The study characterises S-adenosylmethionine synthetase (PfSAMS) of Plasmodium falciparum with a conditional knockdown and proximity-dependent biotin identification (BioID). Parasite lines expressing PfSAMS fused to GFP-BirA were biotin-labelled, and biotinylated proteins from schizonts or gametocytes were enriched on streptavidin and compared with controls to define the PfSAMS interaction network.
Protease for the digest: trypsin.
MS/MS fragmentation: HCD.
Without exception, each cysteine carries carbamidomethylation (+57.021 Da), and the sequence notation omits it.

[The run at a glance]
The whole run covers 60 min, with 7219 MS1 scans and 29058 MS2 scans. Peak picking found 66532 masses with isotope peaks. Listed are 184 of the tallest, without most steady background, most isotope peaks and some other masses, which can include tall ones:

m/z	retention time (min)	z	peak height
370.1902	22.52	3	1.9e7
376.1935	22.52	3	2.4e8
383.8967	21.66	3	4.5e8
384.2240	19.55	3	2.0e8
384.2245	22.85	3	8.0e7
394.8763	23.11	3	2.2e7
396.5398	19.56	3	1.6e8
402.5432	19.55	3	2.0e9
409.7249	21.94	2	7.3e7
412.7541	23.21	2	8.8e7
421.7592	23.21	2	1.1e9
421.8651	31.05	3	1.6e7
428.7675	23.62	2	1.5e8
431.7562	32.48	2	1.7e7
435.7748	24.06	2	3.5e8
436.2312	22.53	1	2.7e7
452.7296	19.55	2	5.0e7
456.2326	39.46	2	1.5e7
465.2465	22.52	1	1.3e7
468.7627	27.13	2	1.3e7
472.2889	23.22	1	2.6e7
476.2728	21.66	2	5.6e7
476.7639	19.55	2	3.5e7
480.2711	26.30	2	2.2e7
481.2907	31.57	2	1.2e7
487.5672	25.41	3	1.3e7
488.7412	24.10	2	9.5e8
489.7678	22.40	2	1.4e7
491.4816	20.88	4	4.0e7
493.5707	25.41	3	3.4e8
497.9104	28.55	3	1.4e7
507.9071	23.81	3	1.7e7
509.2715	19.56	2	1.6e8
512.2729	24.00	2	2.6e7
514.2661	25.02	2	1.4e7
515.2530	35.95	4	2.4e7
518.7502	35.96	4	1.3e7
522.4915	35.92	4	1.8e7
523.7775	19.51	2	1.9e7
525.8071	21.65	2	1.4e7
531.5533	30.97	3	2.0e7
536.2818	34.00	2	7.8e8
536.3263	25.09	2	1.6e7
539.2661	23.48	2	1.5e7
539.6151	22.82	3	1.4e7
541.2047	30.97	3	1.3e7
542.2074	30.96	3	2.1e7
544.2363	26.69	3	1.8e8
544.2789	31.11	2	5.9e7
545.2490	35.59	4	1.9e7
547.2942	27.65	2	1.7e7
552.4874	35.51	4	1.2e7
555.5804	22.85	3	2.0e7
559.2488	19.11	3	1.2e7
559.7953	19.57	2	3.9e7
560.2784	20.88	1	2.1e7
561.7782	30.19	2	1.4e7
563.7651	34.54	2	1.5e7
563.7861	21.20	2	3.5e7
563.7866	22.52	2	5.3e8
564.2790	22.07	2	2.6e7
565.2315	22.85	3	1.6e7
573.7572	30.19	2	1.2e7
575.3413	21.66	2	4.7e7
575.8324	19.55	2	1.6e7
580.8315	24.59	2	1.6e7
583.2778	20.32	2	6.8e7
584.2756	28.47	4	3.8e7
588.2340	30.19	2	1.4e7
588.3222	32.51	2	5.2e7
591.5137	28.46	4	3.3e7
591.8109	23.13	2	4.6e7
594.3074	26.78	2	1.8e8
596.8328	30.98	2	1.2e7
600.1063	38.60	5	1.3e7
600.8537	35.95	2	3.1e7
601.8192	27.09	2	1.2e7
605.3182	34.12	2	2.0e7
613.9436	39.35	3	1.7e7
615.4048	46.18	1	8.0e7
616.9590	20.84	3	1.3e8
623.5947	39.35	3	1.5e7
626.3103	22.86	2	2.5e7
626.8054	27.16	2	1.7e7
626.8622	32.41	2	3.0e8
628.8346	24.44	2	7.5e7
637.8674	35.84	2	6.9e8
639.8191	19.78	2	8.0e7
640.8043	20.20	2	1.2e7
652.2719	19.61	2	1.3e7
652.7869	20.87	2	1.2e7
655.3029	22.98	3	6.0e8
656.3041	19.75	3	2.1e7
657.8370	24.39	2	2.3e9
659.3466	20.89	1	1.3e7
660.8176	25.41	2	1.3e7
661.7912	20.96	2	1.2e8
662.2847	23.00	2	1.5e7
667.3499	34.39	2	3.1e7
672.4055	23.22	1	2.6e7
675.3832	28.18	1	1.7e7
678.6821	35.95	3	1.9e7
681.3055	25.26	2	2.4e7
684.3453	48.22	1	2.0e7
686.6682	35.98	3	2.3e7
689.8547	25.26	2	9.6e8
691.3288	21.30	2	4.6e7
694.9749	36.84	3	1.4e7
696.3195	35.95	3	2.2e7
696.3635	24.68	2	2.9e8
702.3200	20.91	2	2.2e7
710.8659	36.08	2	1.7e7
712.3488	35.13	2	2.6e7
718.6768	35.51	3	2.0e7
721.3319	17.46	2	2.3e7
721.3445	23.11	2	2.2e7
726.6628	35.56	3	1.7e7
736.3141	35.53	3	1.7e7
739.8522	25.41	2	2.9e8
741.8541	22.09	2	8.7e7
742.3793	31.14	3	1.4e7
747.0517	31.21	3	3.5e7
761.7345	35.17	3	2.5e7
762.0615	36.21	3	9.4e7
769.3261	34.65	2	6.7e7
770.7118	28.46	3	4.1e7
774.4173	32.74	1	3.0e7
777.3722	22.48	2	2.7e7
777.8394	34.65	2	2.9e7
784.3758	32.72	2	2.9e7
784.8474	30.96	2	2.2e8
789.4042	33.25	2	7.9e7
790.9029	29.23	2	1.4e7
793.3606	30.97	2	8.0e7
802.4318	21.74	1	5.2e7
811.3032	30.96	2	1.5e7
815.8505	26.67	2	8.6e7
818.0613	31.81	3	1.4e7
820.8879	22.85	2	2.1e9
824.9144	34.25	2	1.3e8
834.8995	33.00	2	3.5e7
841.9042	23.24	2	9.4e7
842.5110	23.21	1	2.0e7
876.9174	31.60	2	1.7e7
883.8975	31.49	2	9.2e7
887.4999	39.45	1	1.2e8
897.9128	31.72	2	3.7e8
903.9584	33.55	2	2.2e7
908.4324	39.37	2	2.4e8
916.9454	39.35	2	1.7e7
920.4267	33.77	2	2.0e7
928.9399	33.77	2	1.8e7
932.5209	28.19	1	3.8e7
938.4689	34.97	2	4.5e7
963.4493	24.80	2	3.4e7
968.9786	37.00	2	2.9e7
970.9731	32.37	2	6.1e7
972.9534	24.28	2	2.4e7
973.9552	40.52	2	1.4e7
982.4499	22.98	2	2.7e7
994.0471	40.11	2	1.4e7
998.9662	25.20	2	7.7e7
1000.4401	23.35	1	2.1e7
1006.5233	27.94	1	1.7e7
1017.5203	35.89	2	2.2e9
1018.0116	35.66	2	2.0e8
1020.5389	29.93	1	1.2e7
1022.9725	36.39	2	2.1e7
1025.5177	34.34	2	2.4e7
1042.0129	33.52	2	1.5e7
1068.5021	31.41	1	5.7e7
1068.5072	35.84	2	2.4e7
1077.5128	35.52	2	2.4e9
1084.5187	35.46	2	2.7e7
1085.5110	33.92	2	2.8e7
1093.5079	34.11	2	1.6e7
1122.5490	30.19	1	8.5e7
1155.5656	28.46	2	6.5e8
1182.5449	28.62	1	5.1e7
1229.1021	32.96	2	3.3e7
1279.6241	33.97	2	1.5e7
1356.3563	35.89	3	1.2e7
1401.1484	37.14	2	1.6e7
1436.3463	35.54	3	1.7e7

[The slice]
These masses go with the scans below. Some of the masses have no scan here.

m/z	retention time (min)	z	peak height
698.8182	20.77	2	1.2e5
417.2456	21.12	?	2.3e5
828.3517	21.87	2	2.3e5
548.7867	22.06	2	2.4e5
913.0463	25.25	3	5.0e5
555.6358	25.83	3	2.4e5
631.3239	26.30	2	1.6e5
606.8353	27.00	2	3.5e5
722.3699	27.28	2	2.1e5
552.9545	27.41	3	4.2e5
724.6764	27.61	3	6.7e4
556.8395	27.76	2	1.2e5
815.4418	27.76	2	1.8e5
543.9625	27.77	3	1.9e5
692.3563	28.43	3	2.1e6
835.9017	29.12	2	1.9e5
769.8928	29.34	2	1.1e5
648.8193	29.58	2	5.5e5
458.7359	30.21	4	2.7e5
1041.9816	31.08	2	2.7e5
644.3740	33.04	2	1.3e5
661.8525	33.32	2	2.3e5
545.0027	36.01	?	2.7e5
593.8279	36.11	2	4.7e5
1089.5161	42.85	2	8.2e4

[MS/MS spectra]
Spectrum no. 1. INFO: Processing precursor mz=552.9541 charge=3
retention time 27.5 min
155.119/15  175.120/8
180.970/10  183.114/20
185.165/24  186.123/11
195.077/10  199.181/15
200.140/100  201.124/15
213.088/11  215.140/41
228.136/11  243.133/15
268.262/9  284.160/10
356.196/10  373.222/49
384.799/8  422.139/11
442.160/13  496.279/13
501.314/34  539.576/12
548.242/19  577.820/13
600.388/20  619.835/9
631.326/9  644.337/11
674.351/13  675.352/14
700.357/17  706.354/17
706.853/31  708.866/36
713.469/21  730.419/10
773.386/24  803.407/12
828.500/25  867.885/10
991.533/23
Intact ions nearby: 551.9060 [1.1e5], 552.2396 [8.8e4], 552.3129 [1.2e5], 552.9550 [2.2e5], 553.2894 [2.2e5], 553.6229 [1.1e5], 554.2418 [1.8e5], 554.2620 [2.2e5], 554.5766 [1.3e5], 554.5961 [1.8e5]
Matched peaks:
  175.12 y1
  373.22 y3
  501.31 y4
  600.39 y5
  713.47 y6
  828.50 y7
  496.28 y8^2
  577.82 y9^2
  228.14 b2
  356.20 b3
  706.35 y11-H2O^2
  706.85 y11-NH3^2
  200.14 a2
  442.16 internal YYD
Likeliest peptide: NIQM(ox)YYDIVKPTR [99%]

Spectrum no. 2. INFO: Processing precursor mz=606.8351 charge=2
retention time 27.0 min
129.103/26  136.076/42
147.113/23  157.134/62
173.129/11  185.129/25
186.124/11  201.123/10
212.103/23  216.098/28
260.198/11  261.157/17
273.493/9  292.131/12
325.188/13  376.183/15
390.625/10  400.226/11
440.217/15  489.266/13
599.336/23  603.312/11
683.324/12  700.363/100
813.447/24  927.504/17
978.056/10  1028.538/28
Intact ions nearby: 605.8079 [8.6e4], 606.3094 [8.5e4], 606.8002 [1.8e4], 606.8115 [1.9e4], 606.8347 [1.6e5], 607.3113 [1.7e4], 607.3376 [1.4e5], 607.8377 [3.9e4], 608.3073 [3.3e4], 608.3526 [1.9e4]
Matched peaks:
  147.11 y1
  261.16 y2
  376.18 y3
  489.27 y4
  603.31 y5
  700.36 y6
  813.45 y7
  1028.54 y9
  185.13 b2
  129.10 y1-H2O
  157.13 a2
  212.10 internal PN
  216.10 internal TN
  325.19 internal NLP
  440.22 internal PNLD
Likeliest peptide: ALTNLPNLDNK [99%]

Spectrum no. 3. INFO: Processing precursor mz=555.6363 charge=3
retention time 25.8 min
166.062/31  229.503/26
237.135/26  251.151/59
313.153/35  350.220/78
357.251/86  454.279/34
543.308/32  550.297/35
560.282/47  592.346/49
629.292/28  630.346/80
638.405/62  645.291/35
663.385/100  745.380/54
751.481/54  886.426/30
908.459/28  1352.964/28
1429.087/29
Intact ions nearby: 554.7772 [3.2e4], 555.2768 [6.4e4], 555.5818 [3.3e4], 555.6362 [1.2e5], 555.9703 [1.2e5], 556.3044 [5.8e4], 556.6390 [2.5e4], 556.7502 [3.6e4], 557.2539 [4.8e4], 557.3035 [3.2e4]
Matched peaks:
  357.25 y3
  543.31 y5
  630.35 y6
  745.38 y7
  350.22 b3
  592.35 b5
  663.39 b6
  886.43 y9-NH3
  237.14 internal VH
  251.15 internal HI
Likeliest peptide: LVHIEAVGTDSGEPLK [90%]

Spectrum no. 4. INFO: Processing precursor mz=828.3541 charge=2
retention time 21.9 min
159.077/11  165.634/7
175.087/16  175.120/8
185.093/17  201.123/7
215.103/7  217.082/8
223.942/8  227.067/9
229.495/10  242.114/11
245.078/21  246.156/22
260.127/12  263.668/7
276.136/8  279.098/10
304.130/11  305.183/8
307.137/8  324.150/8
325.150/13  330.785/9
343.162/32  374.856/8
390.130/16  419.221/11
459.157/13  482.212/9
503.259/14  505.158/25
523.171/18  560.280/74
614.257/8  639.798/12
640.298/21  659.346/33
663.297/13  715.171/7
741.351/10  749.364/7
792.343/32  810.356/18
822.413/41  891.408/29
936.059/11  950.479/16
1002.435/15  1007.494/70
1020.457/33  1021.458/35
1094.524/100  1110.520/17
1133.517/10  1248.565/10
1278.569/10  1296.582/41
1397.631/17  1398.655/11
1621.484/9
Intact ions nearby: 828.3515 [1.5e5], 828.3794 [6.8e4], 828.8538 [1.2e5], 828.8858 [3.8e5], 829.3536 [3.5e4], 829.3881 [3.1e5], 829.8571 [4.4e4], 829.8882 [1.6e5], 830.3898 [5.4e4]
Matched peaks:
  305.18 y3
  419.22 y4
  663.30 y6
  792.34 y7
  891.41 y8
  1020.46 y9
  1133.52 y10
  1248.57 y11
  245.08 b2
  523.17 b4
  1002.44 y9-H2O
  227.07 b2-H2O
  390.13 b3-H2O
  505.16 b4-H2O
  217.08 a2
  1021.46 y9 isotope
Likeliest peptide: EDYDIEVEDENGTK [99%]

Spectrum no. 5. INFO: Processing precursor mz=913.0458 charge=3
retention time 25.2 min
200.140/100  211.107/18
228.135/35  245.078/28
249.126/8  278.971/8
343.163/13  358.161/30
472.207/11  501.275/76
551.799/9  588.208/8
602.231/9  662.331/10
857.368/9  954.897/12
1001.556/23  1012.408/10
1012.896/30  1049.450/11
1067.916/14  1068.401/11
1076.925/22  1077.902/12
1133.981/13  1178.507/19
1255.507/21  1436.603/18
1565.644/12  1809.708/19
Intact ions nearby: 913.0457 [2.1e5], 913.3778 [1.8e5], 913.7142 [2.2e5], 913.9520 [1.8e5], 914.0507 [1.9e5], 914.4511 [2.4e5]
Matched peaks:
  662.33 y5
  1049.45 y8
  1178.51 y9
  1436.60 y11
  1565.64 y12
  1809.71 y14
  954.90 y15^2
  1012.41 y16^2
  1076.93 y17^2
  1255.51 y20^2
  228.14 b2
  343.16 b3
  472.21 b4
  1067.92 y17-H2O^2
  1068.40 y17-NH3^2
  211.11 b2-NH3
  200.14 a2
  245.08 internal DE
  358.16 internal LDE
Likeliest peptide: NLDEIEDVDEEEEEEEEKEEEK [99%]

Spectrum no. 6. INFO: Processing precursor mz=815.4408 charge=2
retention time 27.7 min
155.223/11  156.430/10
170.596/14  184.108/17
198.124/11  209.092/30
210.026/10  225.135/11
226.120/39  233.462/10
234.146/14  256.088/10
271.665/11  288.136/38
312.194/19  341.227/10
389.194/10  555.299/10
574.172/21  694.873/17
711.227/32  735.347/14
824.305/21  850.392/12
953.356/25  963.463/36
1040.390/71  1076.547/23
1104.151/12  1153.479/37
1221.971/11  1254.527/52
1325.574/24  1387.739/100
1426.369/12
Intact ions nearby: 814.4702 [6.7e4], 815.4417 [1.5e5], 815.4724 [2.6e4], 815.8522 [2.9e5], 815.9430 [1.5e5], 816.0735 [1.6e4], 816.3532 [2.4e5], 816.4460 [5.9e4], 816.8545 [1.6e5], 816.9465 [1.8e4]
Matched peaks:
  234.15 y2
  735.35 y7
  850.39 y8
  963.46 y9
  1076.55 y10
  1387.74 y13
  225.14 b2-H2O
  226.12 b2-NH3
  312.19 internal PTL
Likeliest peptide: NKPTLILDVEGTDSK [90%]

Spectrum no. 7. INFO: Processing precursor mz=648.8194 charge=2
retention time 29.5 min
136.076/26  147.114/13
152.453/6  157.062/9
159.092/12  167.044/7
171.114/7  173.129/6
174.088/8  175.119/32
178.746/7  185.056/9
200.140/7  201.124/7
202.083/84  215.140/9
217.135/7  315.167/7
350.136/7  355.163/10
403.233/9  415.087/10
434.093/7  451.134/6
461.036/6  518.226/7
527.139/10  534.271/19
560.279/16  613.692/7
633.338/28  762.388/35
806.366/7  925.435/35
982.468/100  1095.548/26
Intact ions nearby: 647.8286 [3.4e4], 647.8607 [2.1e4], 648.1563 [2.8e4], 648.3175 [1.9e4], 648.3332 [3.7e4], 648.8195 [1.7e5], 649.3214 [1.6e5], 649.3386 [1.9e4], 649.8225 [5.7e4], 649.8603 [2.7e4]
Matched peaks:
  175.12 y1
  403.23 y3
  534.27 y4
  633.34 y5
  762.39 y6
  925.44 y7
  982.47 y8
  1095.55 y9
  202.08 b2
  315.17 b3
  185.06 b2-NH3
  355.16 b4-NH3
  518.23 b5-NH3
  174.09 a2
  171.11 internal LG
  350.14 internal GYE
  136.08 imm. Y
Likeliest peptide: SNLGYEVMLDR [99%]

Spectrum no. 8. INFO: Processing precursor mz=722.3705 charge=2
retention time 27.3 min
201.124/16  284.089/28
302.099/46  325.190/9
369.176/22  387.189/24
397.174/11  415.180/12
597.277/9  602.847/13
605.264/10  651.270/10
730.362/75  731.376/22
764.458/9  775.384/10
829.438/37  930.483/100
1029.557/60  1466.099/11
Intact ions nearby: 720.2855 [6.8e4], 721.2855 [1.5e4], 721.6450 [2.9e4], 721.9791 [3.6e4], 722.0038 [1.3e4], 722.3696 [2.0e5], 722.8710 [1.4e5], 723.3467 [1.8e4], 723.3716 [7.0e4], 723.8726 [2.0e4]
Matched peaks:
  730.36 y6
  829.44 y7
  930.48 y8
  1029.56 y9
  302.10 b3
  415.18 b4
  284.09 b3-H2O
  397.17 b4-H2O
  597.28 b6-H2O
  387.19 a4
  201.12 internal VT
Likeliest peptide: EGDIVTVGQCRPL [90%]

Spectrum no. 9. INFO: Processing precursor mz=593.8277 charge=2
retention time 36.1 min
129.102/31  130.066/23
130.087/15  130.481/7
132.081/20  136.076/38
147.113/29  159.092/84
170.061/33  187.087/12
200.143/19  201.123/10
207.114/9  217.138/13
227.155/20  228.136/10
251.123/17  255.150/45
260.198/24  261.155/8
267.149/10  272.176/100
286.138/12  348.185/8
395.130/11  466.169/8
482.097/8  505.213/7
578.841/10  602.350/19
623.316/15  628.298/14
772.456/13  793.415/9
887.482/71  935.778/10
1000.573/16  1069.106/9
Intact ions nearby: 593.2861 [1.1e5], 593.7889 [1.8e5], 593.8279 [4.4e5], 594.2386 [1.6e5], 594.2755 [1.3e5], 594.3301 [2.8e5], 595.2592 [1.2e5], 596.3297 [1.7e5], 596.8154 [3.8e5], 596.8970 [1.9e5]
Matched peaks:
  147.11 y1
  260.20 y2
  602.35 y5
  772.46 y7
  887.48 y8
  1000.57 y9
  129.10 y1-H2O
  130.09 y1-NH3
  272.18 a2
  228.14 internal IN
  286.14 internal IDG
  159.09 imm. W
Likeliest peptide: WIDGINLDIK [99%]

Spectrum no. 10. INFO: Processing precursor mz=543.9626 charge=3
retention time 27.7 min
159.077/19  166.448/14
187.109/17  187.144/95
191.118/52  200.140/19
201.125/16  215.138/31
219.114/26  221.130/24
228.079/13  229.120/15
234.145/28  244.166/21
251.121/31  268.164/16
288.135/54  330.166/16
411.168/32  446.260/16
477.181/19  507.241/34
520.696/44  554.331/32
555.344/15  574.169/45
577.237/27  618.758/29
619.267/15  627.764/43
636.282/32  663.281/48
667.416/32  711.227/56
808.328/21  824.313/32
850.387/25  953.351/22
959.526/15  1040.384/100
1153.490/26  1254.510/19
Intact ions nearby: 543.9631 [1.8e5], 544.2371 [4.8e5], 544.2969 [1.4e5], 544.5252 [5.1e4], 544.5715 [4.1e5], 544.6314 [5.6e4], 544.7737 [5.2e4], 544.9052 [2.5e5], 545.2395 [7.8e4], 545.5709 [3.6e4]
Matched peaks:
  234.15 y2
  507.24 y5
  636.28 y6
  850.39 y8
  221.13 b4^2
  554.33 b5
  667.42 b6
  619.27 y6-NH3
Likeliest peptide: NKPTLILDVEGTDSK [99%]

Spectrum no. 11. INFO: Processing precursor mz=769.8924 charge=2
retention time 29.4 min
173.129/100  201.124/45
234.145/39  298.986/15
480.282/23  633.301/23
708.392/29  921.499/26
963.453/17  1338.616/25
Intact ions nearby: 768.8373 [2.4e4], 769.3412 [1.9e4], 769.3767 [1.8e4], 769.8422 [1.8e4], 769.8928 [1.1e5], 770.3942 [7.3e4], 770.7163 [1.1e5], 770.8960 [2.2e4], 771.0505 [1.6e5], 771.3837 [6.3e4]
Matched peaks:
  234.15 y2
  480.28 y4
  708.39 y6
  921.50 y8
  201.12 b2
  173.13 a2
Likeliest peptide: SLSDSQNVDIFVSK [90%]

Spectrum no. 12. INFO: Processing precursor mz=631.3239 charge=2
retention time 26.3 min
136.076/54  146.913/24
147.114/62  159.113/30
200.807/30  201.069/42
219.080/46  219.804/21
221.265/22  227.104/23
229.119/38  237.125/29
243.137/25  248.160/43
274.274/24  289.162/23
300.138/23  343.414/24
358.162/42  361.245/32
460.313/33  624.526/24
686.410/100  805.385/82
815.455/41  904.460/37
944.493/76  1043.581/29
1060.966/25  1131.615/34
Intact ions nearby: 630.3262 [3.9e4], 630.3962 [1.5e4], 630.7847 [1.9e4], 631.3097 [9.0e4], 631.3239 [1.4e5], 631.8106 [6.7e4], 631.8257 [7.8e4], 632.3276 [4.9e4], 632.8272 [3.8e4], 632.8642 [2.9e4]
Matched peaks:
  147.11 y1
  248.16 y2
  361.25 y3
  460.31 y4
  686.41 y6
  815.46 y7
  944.49 y8
  219.08 b2
  201.07 b2-H2O
  300.14 b3-H2O
  227.10 internal EP
  229.12 internal VE
  358.16 internal VEE
Likeliest peptide: MSVEEPEVLTK [99%]

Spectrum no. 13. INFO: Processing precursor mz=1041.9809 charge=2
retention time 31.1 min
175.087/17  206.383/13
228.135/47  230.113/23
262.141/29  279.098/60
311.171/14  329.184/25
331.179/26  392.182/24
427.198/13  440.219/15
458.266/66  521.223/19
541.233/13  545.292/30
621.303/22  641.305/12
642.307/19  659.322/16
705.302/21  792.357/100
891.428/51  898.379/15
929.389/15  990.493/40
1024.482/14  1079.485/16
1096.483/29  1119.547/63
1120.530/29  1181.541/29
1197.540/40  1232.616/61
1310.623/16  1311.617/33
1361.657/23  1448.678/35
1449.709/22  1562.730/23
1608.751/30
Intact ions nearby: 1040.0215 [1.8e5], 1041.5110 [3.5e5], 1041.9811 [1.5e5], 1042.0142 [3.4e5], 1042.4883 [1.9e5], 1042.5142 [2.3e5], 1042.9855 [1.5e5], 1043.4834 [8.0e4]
Matched peaks:
  262.14 y2
  458.27 y4
  545.29 y5
  792.36 y7
  891.43 y8
  990.49 y9
  1119.55 y10
  1232.62 y11
  1361.66 y12
  1448.68 y13
  1562.73 y14
  279.10 b2
  392.18 b3
  521.22 b4
Likeliest peptide: YDLENSELEVVSCSPVDK [99%]

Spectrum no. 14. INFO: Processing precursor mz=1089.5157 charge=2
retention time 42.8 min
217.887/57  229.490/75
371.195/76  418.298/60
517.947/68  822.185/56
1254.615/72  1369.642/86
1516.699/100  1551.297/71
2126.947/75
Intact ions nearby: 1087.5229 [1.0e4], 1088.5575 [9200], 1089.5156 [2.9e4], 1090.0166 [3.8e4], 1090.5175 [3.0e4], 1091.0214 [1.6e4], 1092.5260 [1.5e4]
Matched peaks:
  1254.62 y10
  1369.64 y11
  1516.70 y12
  371.20 b3
Likeliest peptide: QLEQYFDNFDQDFLSLR [90%]

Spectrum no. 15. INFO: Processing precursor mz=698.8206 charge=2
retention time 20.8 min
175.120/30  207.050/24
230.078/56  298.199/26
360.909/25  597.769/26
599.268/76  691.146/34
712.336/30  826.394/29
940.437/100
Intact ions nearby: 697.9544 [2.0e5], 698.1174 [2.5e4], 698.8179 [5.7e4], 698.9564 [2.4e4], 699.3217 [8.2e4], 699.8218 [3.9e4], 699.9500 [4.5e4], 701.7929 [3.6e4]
Matched peaks:
  175.12 y1
  599.27 y4
  712.34 y5
  826.39 y6
  940.44 y7
  230.08 b2
Likeliest peptide: NDNINNITYCR [99%]

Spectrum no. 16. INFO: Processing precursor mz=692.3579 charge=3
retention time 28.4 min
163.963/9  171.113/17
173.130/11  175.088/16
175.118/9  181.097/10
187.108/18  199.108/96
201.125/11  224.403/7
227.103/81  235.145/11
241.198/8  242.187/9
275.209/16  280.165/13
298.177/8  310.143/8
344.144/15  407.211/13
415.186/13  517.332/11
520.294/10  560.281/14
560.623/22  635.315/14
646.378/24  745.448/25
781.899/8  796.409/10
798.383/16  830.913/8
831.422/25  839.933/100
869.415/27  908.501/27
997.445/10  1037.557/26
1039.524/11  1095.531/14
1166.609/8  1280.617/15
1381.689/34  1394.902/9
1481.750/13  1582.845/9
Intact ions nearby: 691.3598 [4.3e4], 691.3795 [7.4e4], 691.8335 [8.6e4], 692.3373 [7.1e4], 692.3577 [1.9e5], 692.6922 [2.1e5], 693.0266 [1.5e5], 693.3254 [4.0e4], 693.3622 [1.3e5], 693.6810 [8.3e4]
Matched peaks:
  275.21 y2
  517.33 y4
  646.38 y5
  745.45 y6
  908.50 y7
  1037.56 y8
  1166.61 y9
  1381.69 y11
  839.93 y14^2
  171.11 b2
  831.42 y14-NH3^2
  280.17 internal PTV-H2O
  298.18 internal PTV
Likeliest peptide: GLPEPTVTNEEYVEELKK [99%]

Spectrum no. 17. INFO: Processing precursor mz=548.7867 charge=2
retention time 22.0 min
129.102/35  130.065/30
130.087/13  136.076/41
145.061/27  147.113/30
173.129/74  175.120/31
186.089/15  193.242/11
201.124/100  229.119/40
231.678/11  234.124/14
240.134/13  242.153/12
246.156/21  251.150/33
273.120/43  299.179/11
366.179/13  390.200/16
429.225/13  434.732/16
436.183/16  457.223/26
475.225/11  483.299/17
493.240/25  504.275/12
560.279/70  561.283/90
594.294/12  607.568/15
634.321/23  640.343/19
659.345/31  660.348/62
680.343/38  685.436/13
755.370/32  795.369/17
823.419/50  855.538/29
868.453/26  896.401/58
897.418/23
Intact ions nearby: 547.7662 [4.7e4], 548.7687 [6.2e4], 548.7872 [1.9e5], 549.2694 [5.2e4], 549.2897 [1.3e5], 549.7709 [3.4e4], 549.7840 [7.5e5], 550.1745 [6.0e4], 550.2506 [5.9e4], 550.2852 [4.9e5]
Matched peaks:
  147.11 y1
  390.20 y3
  640.34 y5
  755.37 y6
  868.45 y7
  434.73 y7^2
  229.12 b2
  457.22 b4
  594.29 b5
  129.10 y1-H2O
  130.09 y1-NH3
  201.12 a2
  366.18 internal IDH
Likeliest peptide: DLIDHINEK [99%]

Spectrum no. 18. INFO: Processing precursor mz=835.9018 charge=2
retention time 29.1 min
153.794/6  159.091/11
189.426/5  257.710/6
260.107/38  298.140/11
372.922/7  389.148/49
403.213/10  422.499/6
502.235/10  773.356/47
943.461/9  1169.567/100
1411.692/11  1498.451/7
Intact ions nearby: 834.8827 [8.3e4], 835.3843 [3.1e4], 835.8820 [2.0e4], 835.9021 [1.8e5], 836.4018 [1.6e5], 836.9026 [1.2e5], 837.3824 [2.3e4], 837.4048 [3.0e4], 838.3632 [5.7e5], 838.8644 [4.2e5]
Matched peaks:
  403.21 y3
  773.36 y7
  943.46 y9
  1169.57 y11
  1411.69 y13
  260.11 b2
  389.15 b3
  502.24 b4
  298.14 internal PEA
Likeliest peptide: MQELPEAVPTGDMPR [90%]

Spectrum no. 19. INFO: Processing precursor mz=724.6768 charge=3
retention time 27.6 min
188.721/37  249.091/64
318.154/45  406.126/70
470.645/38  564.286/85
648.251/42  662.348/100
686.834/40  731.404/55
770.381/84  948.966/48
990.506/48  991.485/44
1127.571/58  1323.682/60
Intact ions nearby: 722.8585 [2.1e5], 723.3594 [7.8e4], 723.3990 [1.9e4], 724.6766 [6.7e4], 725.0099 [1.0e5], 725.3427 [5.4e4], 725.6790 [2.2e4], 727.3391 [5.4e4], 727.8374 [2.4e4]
Matched peaks:
  731.40 y6
  990.51 y8
  1127.57 y9
  564.29 y9^2
  1323.68 y11
  662.35 y11^2
  770.38 y13^2
  406.13 b3
  249.09 a2
Likeliest peptide: M(ox)EENLSEPVHCVSLNEIR [90%]

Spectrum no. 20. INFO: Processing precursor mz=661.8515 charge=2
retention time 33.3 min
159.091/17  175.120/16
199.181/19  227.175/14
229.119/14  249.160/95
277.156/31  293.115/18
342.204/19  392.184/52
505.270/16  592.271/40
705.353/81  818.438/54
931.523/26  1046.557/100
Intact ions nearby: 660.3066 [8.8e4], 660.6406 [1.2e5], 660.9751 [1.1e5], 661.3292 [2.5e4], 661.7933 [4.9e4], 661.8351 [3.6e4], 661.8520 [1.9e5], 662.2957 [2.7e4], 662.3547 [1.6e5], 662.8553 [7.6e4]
Matched peaks:
  175.12 y1
  592.27 y5
  705.35 y6
  818.44 y7
  931.52 y8
  1046.56 y9
  277.16 b2
  392.18 b3
  505.27 b4
  249.16 a2
  199.18 internal LL-CO
  227.18 internal LL
  229.12 internal LD
  342.20 internal LDL
Likeliest peptide: YLDLLINESSR [99%]

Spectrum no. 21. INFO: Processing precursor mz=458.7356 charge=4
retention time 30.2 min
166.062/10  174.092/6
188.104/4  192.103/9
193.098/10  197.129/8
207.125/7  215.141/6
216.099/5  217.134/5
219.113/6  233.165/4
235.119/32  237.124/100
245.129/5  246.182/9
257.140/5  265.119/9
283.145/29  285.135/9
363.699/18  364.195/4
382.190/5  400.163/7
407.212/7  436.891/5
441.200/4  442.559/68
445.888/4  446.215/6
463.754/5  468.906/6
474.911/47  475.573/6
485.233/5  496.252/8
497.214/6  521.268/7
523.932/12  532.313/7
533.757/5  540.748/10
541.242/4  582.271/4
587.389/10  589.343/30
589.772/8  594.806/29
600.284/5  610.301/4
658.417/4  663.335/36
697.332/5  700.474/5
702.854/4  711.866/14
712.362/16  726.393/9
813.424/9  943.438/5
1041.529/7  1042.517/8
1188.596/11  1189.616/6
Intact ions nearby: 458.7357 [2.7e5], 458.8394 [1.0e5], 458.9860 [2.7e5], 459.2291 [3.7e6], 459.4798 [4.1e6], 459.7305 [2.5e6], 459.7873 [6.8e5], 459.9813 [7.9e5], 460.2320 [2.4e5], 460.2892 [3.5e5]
Matched peaks: none
Likeliest peptide: not identified

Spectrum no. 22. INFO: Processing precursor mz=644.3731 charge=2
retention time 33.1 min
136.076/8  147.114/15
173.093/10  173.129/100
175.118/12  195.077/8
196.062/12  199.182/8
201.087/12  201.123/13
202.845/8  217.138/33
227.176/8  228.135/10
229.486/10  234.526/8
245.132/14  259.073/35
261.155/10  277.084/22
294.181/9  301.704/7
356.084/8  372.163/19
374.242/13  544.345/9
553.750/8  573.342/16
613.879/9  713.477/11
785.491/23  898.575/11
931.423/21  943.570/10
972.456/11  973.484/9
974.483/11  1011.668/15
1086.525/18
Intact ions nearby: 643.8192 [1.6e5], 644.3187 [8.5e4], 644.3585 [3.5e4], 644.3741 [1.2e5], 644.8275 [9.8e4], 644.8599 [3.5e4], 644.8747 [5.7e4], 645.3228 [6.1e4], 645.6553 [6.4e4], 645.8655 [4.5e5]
Matched peaks:
  147.11 y1
  261.16 y2
  374.24 y3
  544.35 y5
  785.49 y7
  898.58 y8
  1011.67 y9
  277.08 b2
  259.07 b2-H2O
  372.16 b3-H2O
Likeliest peptide: EM(ox)IILQGIINK [99%]

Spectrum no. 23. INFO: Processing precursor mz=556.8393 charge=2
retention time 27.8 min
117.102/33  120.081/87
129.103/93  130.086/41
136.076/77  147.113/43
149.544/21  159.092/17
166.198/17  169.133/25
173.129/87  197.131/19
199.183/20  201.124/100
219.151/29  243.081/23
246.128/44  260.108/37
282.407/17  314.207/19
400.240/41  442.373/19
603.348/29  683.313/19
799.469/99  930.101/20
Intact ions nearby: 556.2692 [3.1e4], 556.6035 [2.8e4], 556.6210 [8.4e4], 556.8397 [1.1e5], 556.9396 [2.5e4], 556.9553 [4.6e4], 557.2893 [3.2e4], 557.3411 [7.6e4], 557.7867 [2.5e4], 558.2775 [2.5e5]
Matched peaks:
  147.11 y1
  603.35 y5
  799.47 y7
  400.24 y7^2
  201.12 b2
  314.21 b3
  129.10 y1-H2O
  130.09 y1-NH3
  173.13 a2
  169.13 internal PV-CO
  197.13 internal PV
Likeliest peptide: SIIPVVTQQK [90%]

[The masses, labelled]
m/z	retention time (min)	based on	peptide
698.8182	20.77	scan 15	NDNINNITYCR
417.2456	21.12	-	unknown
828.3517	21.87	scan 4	EDYDIEVEDENGTK
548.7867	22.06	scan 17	DLIDHINEK
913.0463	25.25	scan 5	NLDEIEDVDEEEEEEEEKEEEK
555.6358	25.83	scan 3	LVHIEAVGTDSGEPLK
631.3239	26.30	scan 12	MSVEEPEVLTK
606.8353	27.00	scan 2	ALTNLPNLDNK
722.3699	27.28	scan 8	EGDIVTVGQCRPL
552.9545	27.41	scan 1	NIQM(ox)YYDIVKPTR
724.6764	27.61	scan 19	M(ox)EENLSEPVHCVSLNEIR
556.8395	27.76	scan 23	SIIPVVTQQK
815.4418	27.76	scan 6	NKPTLILDVEGTDSK
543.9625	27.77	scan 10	NKPTLILDVEGTDSK
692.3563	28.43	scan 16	GLPEPTVTNEEYVEELKK
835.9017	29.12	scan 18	MQELPEAVPTGDMPR
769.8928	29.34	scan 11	SLSDSQNVDIFVSK
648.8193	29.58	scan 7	SNLGYEVMLDR
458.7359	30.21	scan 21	unknown
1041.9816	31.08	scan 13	YDLENSELEVVSCSPVDK
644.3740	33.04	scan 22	EM(ox)IILQGIINK
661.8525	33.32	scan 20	YLDLLINESSR
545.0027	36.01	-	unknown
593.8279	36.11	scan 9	WIDGINLDIK
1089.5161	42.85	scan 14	QLEQYFDNFDQDFLSLR